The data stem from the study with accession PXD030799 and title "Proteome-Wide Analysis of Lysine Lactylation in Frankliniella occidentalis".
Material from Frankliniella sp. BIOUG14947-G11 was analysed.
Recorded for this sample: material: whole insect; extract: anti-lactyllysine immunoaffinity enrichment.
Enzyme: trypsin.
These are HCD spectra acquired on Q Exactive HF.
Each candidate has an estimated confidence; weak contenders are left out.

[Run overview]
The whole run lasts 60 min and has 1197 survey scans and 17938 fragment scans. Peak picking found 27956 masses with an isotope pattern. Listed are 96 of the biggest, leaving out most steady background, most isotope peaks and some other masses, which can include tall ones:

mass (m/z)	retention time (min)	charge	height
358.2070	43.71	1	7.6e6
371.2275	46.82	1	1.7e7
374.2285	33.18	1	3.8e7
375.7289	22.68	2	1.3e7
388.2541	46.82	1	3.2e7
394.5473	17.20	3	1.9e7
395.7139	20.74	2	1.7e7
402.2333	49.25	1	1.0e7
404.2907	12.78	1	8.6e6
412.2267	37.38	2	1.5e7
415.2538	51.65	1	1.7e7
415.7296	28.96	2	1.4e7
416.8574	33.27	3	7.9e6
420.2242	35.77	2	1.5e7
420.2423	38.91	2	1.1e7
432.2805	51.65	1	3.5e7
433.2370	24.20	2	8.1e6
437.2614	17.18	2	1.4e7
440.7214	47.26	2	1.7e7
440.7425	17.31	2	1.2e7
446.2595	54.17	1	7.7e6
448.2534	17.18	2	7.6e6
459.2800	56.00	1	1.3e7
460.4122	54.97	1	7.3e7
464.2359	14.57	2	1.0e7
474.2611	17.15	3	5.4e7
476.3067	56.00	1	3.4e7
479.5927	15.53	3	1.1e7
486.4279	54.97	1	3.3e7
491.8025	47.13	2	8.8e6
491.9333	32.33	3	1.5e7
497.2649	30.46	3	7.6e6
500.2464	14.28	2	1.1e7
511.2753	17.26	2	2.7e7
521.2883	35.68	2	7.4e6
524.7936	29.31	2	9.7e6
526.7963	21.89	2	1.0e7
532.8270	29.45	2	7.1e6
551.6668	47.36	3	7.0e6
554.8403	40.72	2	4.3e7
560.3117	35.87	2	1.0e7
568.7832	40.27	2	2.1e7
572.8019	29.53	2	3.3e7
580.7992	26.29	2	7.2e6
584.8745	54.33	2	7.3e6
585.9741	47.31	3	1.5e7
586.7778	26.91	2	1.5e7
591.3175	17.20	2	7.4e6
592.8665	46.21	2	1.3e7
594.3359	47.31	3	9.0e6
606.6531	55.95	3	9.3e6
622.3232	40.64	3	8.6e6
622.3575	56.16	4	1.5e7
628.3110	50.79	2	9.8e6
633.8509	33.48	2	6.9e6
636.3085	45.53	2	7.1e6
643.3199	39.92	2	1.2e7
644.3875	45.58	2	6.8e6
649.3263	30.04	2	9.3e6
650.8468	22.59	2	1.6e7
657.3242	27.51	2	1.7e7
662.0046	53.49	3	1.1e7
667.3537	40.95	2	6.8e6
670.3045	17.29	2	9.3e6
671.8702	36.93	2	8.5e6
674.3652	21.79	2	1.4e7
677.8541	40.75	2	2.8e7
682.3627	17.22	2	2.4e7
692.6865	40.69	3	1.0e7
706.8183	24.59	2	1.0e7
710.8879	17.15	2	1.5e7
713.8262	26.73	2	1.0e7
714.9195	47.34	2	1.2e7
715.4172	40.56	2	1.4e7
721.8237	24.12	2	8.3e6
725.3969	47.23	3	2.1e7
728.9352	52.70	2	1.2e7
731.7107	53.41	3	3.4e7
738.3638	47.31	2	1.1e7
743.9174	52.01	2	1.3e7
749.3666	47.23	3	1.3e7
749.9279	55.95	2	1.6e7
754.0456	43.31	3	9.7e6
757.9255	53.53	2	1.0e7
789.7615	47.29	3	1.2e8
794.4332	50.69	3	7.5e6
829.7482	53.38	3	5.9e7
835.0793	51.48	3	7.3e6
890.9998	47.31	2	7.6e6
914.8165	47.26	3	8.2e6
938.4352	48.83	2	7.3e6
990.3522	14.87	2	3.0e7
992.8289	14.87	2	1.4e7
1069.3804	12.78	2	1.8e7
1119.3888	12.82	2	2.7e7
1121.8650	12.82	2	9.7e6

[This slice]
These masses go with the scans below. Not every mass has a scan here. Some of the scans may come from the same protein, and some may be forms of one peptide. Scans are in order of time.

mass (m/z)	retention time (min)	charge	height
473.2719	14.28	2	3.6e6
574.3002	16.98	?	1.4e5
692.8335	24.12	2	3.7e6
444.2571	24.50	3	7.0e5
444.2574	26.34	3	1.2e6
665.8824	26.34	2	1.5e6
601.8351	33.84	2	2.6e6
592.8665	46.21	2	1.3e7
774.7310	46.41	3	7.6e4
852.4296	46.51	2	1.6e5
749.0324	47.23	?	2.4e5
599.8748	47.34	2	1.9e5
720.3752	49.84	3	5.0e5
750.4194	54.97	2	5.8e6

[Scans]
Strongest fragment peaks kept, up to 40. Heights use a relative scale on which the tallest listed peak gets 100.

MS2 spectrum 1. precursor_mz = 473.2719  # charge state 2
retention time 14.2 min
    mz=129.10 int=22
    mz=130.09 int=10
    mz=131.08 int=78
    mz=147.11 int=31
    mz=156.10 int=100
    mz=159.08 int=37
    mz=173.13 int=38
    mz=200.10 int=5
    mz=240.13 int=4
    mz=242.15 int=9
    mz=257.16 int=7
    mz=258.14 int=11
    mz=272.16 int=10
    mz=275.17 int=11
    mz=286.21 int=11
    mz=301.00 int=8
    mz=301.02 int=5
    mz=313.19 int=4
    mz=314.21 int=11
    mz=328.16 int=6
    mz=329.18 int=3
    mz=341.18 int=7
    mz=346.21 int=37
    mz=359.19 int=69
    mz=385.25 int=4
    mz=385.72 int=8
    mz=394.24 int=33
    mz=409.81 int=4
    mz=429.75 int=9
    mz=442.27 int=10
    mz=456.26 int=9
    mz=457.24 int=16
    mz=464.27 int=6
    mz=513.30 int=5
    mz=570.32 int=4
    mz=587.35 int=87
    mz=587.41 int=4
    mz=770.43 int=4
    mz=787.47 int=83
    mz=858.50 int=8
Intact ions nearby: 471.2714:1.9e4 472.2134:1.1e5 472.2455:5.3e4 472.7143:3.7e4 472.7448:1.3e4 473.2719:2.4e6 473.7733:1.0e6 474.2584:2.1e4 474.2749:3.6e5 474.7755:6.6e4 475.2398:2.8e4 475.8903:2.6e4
Potential peptides: {"SAK[Lactyl]LQAQK": "75%"}
Matched peaks:
| m/z | ion |
|---|---|
| 147.11 | y1+ |
| 275.17 | y2+ |
| 346.21 | y3+ |
| 587.35 | y5+ |
| 787.47 | y6+ |
| 394.24 | y6++ |
| 858.50 | y7+ |
| 429.75 | y7++ |
| 159.08 | b2+ |
| 359.19 | b3+ |
| 129.10 | y1-H2O+ |
| 130.09 | y1-NH3+ |
| 257.16 | y2-H2O+ |
| 258.14 | y2-NH3+ |
| 329.18 | y3-NH3+ |
| 456.26 | y4-H2O+ |
| 457.24 | y4-NH3+ |
| 570.32 | y5-NH3+ |
| 770.43 | y6-NH3+ |
| 385.72 | y6-NH3++ |
| 341.18 | b3-H2O+ |
| 131.08 | a2+ |
| 464.27 | precursor-H2O++ |
| 200.10 | int QA |
| 242.15 | int LQ |
| 272.16 | int AK[Lactyl] |
| 286.21 | int K[Lactyl]L-CO |
| 313.19 | int LQA |
| 314.21 | int K[Lactyl]L |
| 328.16 | int QAQ |
| 385.25 | int AK[Lactyl]L |
| 442.27 | int K[Lactyl]LQ |
| 513.30 | int AK[Lactyl]LQ |

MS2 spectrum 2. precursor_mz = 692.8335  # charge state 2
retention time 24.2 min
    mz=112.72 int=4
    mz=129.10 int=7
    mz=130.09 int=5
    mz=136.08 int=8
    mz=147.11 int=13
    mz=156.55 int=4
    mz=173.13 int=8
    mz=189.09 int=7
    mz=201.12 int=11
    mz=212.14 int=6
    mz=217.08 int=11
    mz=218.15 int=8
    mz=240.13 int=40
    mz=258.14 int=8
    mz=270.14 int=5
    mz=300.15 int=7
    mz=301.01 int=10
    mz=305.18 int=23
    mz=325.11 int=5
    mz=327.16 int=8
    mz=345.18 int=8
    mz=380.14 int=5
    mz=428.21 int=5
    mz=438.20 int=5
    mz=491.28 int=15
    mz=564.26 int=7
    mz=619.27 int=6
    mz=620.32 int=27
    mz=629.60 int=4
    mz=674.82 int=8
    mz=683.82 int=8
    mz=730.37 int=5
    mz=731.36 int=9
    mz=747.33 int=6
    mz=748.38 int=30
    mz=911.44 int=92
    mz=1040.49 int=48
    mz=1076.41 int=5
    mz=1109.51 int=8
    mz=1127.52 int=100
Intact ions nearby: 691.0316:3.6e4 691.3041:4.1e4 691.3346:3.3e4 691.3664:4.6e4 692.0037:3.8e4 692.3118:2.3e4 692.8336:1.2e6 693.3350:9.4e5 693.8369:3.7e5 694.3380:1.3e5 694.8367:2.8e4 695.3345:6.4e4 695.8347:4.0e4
Potential peptides: {"GSLSEYQEK[Carboxymethyl]SAK": "75%"}
Matched peaks:
| m/z | ion |
|---|---|
| 147.11 | y1+ |
| 218.15 | y2+ |
| 305.18 | y3+ |
| 491.28 | y4+ |
| 620.32 | y5+ |
| 748.38 | y6+ |
| 911.44 | y7+ |
| 1040.49 | y8+ |
| 1127.52 | y9+ |
| 564.26 | y9++ |
| 258.14 | b3+ |
| 345.18 | b4+ |
| 129.10 | y1-H2O+ |
| 130.09 | y1-NH3+ |
| 201.12 | y2-NH3+ |
| 730.37 | y6-H2O+ |
| 731.36 | y6-NH3+ |
| 1109.51 | y9-H2O+ |
| 240.13 | b3-H2O+ |
| 327.16 | b4-H2O+ |
| 619.27 | b6-H2O+ |
| 747.33 | b7-H2O+ |
| 683.82 | precursor-H2O++ |
| 189.09 | int SE-CO |
| 217.08 | int SE |
| 380.14 | int SEY |
| 136.08 | immonium Y |

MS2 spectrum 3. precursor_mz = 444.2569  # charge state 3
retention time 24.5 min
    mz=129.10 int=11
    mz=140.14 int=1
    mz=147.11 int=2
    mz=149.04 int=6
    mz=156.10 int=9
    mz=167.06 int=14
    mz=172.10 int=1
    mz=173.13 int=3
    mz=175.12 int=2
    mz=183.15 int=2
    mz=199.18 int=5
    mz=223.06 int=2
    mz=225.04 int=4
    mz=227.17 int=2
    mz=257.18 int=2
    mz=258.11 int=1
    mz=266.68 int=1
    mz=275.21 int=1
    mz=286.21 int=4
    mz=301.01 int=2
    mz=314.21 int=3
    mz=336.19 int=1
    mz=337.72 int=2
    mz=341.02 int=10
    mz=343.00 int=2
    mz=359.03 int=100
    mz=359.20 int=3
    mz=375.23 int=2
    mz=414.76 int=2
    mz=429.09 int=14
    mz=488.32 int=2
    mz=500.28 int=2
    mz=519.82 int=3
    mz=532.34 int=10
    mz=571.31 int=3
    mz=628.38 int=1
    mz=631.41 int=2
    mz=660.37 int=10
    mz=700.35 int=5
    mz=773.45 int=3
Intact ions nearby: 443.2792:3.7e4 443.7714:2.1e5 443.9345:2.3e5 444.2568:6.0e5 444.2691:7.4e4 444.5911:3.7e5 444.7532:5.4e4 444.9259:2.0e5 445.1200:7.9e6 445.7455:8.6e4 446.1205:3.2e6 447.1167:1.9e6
Potential peptides: {"K[Lactyl]LEQEVSGLKK": "40%"}
Matched peaks:
| m/z | ion |
|---|---|
| 147.11 | y1+ |
| 275.21 | y2+ |
| 532.34 | y5+ |
| 266.68 | y5++ |
| 631.41 | y6+ |
| 314.21 | b2+ |
| 571.31 | b4+ |
| 700.35 | b5+ |
| 129.10 | y1-H2O+ |
| 500.28 | y9-H2O++ |
| 173.13 | a1+ |
| 286.21 | a2+ |

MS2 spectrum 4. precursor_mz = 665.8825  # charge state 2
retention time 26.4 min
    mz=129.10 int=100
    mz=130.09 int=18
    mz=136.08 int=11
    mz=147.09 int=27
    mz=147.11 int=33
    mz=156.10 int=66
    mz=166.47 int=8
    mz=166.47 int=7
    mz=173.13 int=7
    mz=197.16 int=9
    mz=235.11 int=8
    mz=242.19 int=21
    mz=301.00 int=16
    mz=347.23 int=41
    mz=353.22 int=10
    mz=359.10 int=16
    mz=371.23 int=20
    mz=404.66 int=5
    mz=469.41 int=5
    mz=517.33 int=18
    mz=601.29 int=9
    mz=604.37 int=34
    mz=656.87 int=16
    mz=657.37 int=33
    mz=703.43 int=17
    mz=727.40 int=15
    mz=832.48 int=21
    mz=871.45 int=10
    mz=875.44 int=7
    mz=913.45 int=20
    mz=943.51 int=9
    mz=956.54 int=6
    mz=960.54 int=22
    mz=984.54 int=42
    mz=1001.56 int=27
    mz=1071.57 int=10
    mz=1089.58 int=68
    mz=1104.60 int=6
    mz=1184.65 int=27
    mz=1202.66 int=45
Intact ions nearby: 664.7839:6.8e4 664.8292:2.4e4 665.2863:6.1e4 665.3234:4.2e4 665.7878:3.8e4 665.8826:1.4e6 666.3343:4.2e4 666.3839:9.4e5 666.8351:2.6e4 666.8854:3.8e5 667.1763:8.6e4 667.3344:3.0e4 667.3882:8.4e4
Potential peptides: {"KLEQEVSGLK[Lactyl]K": "90%"}
Matched peaks:
| m/z | ion |
|---|---|
| 147.11 | y1+ |
| 347.23 | y2+ |
| 517.33 | y4+ |
| 604.37 | y5+ |
| 703.43 | y6+ |
| 832.48 | y7+ |
| 960.54 | y8+ |
| 1089.58 | y9+ |
| 1202.66 | y10+ |
| 242.19 | b2+ |
| 371.23 | b3+ |
| 727.40 | b6+ |
| 871.45 | b8+ |
| 984.54 | b9+ |
| 1184.65 | b10+ |
| 129.10 | y1-H2O+ |
| 130.09 | y1-NH3+ |
| 943.51 | y8-NH3+ |
| 1071.57 | y9-H2O+ |
| 353.22 | b3-H2O+ |
| 956.54 | a9+ |
| 656.87 | precursor-H2O++ |
| 657.37 | precursor-NH3++ |

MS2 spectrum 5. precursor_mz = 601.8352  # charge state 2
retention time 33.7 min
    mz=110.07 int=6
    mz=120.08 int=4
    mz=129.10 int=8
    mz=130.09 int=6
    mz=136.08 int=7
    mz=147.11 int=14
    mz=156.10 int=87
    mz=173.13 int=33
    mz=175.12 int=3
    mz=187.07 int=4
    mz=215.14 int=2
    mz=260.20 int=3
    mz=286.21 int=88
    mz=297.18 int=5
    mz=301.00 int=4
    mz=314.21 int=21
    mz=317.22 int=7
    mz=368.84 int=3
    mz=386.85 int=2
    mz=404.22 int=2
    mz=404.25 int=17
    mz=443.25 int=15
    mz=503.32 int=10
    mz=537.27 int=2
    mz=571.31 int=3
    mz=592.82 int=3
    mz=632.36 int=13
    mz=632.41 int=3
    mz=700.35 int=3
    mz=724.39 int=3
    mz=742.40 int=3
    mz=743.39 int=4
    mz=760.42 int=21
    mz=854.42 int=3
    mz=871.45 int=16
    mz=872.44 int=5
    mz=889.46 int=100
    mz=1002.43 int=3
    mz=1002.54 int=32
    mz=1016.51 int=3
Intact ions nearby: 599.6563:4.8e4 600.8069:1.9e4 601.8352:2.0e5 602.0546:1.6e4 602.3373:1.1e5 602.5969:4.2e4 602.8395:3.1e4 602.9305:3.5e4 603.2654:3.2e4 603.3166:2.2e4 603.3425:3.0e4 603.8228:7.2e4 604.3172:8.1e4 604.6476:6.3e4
Potential peptides: {"K[Lactyl]LEQEVSGLK": "90%"}
Matched peaks:
| m/z | ion |
|---|---|
| 147.11 | y1+ |
| 260.20 | y2+ |
| 317.22 | y3+ |
| 404.25 | y4+ |
| 503.32 | y5+ |
| 632.36 | y6+ |
| 760.42 | y7+ |
| 889.46 | y8+ |
| 1002.54 | y9+ |
| 314.21 | b2+ |
| 443.25 | b3+ |
| 571.31 | b4+ |
| 700.35 | b5+ |
| 129.10 | y1-H2O+ |
| 130.09 | y1-NH3+ |
| 742.40 | y7-H2O+ |
| 743.39 | y7-NH3+ |
| 871.45 | y8-H2O+ |
| 872.44 | y8-NH3+ |
| 297.18 | b2-NH3+ |
| 173.13 | a1+ |
| 286.21 | a2+ |
| 592.82 | precursor-H2O++ |

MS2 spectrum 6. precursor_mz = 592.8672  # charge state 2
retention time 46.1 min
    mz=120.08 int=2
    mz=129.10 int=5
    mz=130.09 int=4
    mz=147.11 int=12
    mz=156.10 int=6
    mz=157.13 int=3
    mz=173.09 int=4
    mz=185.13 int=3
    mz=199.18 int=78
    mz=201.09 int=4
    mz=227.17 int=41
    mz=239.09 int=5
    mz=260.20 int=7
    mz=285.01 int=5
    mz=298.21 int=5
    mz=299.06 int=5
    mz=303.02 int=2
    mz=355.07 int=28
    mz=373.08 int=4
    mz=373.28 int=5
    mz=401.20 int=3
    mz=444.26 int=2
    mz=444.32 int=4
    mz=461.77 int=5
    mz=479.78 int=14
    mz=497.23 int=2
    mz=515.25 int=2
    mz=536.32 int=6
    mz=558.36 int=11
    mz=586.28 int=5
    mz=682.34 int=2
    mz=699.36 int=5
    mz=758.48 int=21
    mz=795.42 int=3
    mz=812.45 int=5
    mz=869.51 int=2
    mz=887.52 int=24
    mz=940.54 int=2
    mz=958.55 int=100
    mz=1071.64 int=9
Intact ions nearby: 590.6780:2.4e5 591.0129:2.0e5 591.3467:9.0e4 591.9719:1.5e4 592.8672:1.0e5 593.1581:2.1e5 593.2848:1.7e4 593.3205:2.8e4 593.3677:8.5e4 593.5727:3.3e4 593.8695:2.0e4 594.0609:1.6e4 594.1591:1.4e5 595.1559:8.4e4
Potential peptides: {"LLAEK[Lactyl]NALLK": "90%"}
Matched peaks:
| m/z | ion |
|---|---|
| 147.11 | y1+ |
| 260.20 | y2+ |
| 373.28 | y3+ |
| 444.32 | y4+ |
| 558.36 | y5+ |
| 758.48 | y6+ |
| 887.52 | y7+ |
| 444.26 | y7++ |
| 958.55 | y8+ |
| 479.78 | y8++ |
| 1071.64 | y9+ |
| 536.32 | y9++ |
| 227.17 | b2+ |
| 298.21 | b3+ |
| 812.45 | b7+ |
| 129.10 | y1-H2O+ |
| 130.09 | y1-NH3+ |
| 869.51 | y7-H2O+ |
| 940.54 | y8-H2O+ |
| 795.42 | b7-NH3+ |
| 199.18 | a2+ |
| 157.13 | int LA-CO |
| 173.09 | int AE-CO |
| 185.13 | int LA |
| 201.09 | int AE |
| 401.20 | int AEK[Lactyl] |
| 515.25 | int AEK[Lactyl]N |

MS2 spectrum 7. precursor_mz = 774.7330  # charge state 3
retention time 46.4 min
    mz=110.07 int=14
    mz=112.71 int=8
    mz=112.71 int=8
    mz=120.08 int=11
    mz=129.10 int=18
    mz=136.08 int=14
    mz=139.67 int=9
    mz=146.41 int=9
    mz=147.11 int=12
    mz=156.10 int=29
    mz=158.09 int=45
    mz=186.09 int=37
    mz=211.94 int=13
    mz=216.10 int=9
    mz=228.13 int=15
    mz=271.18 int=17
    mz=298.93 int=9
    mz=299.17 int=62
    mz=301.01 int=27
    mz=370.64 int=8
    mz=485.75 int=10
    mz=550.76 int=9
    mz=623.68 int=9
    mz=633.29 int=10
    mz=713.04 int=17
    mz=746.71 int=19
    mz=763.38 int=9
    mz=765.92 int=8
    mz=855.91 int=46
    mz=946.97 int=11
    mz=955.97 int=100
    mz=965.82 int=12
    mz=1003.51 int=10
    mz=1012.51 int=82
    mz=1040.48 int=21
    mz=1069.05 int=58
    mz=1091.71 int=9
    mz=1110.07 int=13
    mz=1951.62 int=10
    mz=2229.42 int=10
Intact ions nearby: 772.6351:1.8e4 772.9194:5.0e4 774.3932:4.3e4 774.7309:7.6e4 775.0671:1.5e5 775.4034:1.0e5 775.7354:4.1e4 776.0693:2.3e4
Potential peptides: {"NALLK[Lactyl]NLEGEKGSLSEYQEK": "40%"}
Matched peaks:
| m/z | ion |
|---|---|
| 147.11 | y1+ |
| 1040.48 | y9+ |
| 855.91 | y15++ |
| 955.97 | y16++ |
| 1012.51 | y17++ |
| 1069.05 | y18++ |
| 713.04 | y18+++ |
| 186.09 | b2+ |
| 299.17 | b3+ |
| 129.10 | y1-H2O+ |
| 946.97 | y16-H2O++ |
| 1003.51 | y17-H2O++ |
| 158.09 | a2+ |
| 271.18 | a3+ |
| 228.13 | int NL |
| 136.08 | immonium Y |

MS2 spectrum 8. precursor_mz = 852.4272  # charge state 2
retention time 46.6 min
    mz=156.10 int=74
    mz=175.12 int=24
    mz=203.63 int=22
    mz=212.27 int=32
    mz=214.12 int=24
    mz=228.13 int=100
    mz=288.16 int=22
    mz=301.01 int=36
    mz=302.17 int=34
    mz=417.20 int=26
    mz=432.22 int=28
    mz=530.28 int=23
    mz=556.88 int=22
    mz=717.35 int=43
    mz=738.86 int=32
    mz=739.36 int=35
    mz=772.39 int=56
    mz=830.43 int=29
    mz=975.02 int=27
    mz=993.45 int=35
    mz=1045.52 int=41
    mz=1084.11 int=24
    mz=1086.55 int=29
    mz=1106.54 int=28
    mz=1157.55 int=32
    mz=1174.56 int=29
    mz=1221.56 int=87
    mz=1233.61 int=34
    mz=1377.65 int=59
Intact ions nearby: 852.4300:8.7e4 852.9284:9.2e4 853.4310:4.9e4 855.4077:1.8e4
Potential peptides: {"K[Lactyl]TDLESQLADVQER": "90%"}
Matched peaks:
| m/z | ion |
|---|---|
| 175.12 | y1+ |
| 432.22 | y3+ |
| 717.35 | y6+ |
| 830.43 | y7+ |
| 1045.52 | y9+ |
| 1174.56 | y10+ |
| 302.17 | b2+ |
| 417.20 | b3+ |
| 530.28 | b4+ |
| 1157.55 | y10-NH3+ |

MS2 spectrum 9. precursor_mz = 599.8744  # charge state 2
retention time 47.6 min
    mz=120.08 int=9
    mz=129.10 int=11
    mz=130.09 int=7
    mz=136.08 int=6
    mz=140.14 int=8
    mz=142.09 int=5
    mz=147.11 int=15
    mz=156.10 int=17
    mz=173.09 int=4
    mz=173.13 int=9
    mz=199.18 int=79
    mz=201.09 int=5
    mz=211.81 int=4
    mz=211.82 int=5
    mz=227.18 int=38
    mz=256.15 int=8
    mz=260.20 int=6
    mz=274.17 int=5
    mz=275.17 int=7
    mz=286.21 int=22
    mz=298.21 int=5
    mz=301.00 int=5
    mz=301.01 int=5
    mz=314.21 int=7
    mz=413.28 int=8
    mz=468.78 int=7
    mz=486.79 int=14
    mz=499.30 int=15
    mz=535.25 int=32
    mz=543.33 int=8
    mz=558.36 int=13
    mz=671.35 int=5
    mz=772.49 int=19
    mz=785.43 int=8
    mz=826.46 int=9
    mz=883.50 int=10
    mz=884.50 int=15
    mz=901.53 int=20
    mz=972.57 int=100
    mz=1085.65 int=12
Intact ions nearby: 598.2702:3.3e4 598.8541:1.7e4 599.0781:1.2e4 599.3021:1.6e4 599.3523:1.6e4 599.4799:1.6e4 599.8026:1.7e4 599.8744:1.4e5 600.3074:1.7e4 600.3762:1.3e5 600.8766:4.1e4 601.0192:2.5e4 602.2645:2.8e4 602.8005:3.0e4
Compared with scan 6, the neutral mass is about 14.01 Da heavier. The peaks in common include scan 6's b2+, b3+, y1+, y2+ and y5+. Shifted by that mass, divided by the ion's charge: scan 6's b7+ to 826.46, y6+ to 772.49, y7+ to 901.53, y8+ to 972.57, y8++ to 486.79.
Potential peptides: {"LLAEK[hydroxyisobutyryl]NALLK": "90%"}
Matched peaks:
| m/z | ion |
|---|---|
| 147.11 | y1+ |
| 260.20 | y2+ |
| 558.36 | y5+ |
| 772.49 | y6+ |
| 901.53 | y7+ |
| 972.57 | y8+ |
| 486.79 | y8++ |
| 1085.65 | y9+ |
| 543.33 | y9++ |
| 227.18 | b2+ |
| 298.21 | b3+ |
| 826.46 | b7+ |
| 129.10 | y1-H2O+ |
| 130.09 | y1-NH3+ |
| 884.50 | y7-NH3+ |
| 199.18 | a2+ |
| 173.09 | int AE-CO |
| 201.09 | int AE |

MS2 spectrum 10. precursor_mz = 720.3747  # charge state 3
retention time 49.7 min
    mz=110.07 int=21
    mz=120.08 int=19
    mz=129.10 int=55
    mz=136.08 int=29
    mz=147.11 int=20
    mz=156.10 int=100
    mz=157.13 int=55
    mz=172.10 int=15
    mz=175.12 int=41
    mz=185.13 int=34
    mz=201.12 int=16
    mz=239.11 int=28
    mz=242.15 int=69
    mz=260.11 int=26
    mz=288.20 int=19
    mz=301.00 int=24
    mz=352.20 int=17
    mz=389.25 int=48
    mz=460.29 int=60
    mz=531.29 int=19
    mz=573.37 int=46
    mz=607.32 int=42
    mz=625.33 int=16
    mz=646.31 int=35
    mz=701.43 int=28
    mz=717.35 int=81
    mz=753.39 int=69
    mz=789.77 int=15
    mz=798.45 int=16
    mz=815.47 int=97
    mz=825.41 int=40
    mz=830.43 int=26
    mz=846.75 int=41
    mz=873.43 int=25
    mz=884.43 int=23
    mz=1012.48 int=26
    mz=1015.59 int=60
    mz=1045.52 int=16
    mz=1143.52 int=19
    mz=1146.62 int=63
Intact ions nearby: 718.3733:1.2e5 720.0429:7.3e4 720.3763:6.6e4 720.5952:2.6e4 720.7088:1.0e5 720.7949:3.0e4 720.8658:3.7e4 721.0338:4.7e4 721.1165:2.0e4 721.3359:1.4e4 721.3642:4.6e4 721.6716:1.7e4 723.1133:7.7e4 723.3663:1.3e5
Potential peptides: {"LQAQK[hydroxyisobutyryl]TDLESQLADVQER selected as M+1": "40%"}
Matched peaks:
| m/z | ion |
|---|---|
| 175.12 | y1+ |
| 531.29 | y4+ |
| 646.31 | y5+ |
| 717.35 | y6+ |
| 830.43 | y7+ |
| 1045.52 | y9+ |
| 242.15 | b2+ |

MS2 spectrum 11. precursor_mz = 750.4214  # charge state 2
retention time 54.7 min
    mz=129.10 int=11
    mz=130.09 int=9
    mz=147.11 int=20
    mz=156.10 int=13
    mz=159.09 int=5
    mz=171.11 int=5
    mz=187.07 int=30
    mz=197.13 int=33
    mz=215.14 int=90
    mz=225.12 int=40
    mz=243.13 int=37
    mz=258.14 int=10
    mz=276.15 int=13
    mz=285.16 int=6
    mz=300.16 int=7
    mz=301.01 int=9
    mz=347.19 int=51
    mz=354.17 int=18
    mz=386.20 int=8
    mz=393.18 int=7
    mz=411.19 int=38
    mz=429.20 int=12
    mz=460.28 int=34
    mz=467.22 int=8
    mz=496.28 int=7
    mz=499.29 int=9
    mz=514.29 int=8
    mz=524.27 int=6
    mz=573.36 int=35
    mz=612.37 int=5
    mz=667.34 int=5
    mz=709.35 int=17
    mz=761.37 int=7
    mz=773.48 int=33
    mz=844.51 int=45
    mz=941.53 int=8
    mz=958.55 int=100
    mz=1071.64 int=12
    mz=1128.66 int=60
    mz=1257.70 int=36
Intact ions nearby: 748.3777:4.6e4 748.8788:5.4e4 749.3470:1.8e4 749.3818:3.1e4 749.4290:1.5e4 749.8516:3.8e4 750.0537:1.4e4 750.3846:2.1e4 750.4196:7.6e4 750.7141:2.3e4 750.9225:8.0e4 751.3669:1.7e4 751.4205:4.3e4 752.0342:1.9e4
Potential peptides: {"ELEGLNAK[Lactyl]LLAEK": "90%"}
Matched peaks:
| m/z | ion |
|---|---|
| 147.11 | y1+ |
| 276.15 | y2+ |
| 347.19 | y3+ |
| 460.28 | y4+ |
| 573.36 | y5+ |
| 773.48 | y6+ |
| 844.51 | y7+ |
| 958.55 | y8+ |
| 1071.64 | y9+ |
| 1128.66 | y10+ |
| 1257.70 | y11+ |
| 243.13 | b2+ |
| 429.20 | b4+ |
| 129.10 | y1-H2O+ |
| 130.09 | y1-NH3+ |
| 258.14 | y2-H2O+ |
| 941.53 | y8-NH3+ |
| 225.12 | b2-H2O+ |
| 354.17 | b3-H2O+ |
| 411.19 | b4-H2O+ |
| 524.27 | b5-H2O+ |
| 709.35 | b7-H2O+ |
| 215.14 | a2+ |
| 171.11 | int GL |
| 187.07 | int EG |
| 285.16 | int GLN |
| 300.16 | int LEG |
| 386.20 | int NAK[Lactyl] |
| 499.29 | int LNAK[Lactyl] |

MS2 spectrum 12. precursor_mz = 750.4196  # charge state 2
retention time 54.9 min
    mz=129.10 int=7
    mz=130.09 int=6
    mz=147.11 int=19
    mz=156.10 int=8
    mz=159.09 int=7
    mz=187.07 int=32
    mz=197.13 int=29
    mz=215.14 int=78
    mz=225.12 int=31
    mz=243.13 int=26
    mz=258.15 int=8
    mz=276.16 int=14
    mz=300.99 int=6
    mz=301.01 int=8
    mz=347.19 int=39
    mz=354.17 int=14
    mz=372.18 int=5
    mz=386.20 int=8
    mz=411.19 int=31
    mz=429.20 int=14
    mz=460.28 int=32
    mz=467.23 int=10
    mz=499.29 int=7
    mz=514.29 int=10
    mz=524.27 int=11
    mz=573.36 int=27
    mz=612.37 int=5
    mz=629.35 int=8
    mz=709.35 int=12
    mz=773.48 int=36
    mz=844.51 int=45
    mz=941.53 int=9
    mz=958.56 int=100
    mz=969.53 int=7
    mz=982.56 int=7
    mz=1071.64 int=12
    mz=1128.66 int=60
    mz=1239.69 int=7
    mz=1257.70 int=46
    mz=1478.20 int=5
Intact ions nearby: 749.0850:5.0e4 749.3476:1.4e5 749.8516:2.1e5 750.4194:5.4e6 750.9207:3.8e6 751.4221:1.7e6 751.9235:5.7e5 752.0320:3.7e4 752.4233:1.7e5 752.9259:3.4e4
The same precursor as scan 11 and at about the same time. Shared peaks include that scan's y4+, y5+, y6+, y7+, y8+, y9+, y10+ and y11+.
Potential peptides: {"ELEGLNAK[Lactyl]LLAEK": "90%"}
Matched peaks:
| m/z | ion |
|---|---|
| 147.11 | y1+ |
| 276.16 | y2+ |
| 347.19 | y3+ |
| 460.28 | y4+ |
| 573.36 | y5+ |
| 773.48 | y6+ |
| 844.51 | y7+ |
| 958.56 | y8+ |
| 1071.64 | y9+ |
| 1128.66 | y10+ |
| 1257.70 | y11+ |
| 629.35 | y11++ |
| 243.13 | b2+ |
| 372.18 | b3+ |
| 429.20 | b4+ |
| 129.10 | y1-H2O+ |
| 130.09 | y1-NH3+ |
| 258.15 | y2-H2O+ |
| 941.53 | y8-NH3+ |
| 1239.69 | y11-H2O+ |
| 225.12 | b2-H2O+ |
| 354.17 | b3-H2O+ |
| 411.19 | b4-H2O+ |
| 524.27 | b5-H2O+ |
| 709.35 | b7-H2O+ |
| 215.14 | a2+ |
| 187.07 | int EG |
| 386.20 | int NAK[Lactyl] |
| 499.29 | int LNAK[Lactyl] |

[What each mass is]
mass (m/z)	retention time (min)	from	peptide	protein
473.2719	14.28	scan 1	SAK[Lactyl]LQAQK (uncertain)	Myosin heavy chain, muscle isoform X3 (A0A9C6X1S5), if the peptide is right
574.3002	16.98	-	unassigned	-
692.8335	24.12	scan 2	GSLSEYQEK[Carboxymethyl]SAK (uncertain)	Myosin heavy chain, muscle isoform X3 (A0A9C6X1S5), if the peptide is right
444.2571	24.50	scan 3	K[Lactyl]LEQEVSGLKK (only a guess)	Myosin heavy chain, muscle isoform X3 (A0A9C6X1S5), if the peptide is right
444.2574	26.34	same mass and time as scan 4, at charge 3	KLEQEVSGLK[Lactyl]K	Myosin heavy chain, muscle isoform X3 (A0A9C6X1S5)
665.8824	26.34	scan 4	KLEQEVSGLK[Lactyl]K	Myosin heavy chain, muscle isoform X3 (A0A9C6X1S5)
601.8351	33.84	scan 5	K[Lactyl]LEQEVSGLK	Myosin heavy chain, muscle isoform X3 (A0A9C6X1S5)
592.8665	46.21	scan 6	LLAEK[Lactyl]NALLK	Myosin heavy chain, muscle isoform X3 (A0A9C6X1S5)
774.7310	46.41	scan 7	NALLK[Lactyl]NLEGEKGSLSEYQEK (only a guess)	Myosin heavy chain, muscle isoform X3 (A0A9C6X1S5), if the peptide is right
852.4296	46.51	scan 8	K[Lactyl]TDLESQLADVQER	Myosin heavy chain, muscle isoform X3 (A0A9C6X1S5)
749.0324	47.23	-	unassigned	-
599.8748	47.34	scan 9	LLAEK[hydroxyisobutyryl]NALLK	Myosin heavy chain, muscle isoform X3 (A0A9C6X1S5)
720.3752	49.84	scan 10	LQAQK[hydroxyisobutyryl]TDLESQLADVQER selected as M+1 (only a guess)	Myosin heavy chain, muscle isoform X3 (A0A9C6X1S5), if the peptide is right
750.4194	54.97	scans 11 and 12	ELEGLNAK[Lactyl]LLAEK	Myosin heavy chain, muscle isoform X3 (A0A9C6X1S5)

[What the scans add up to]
- Scans 4, 5, 6, 8, 9, 11 and 12: 5 peptides of Myosin heavy chain, muscle isoform X3 (LOC113201709, A0A9C6X1S5, Frankliniella occidentalis). These scans cover residues 878-895, 918-931 and 948-958 of its 1968 residues. Scans 1, 2, 3, 7 and 10 may belong here too.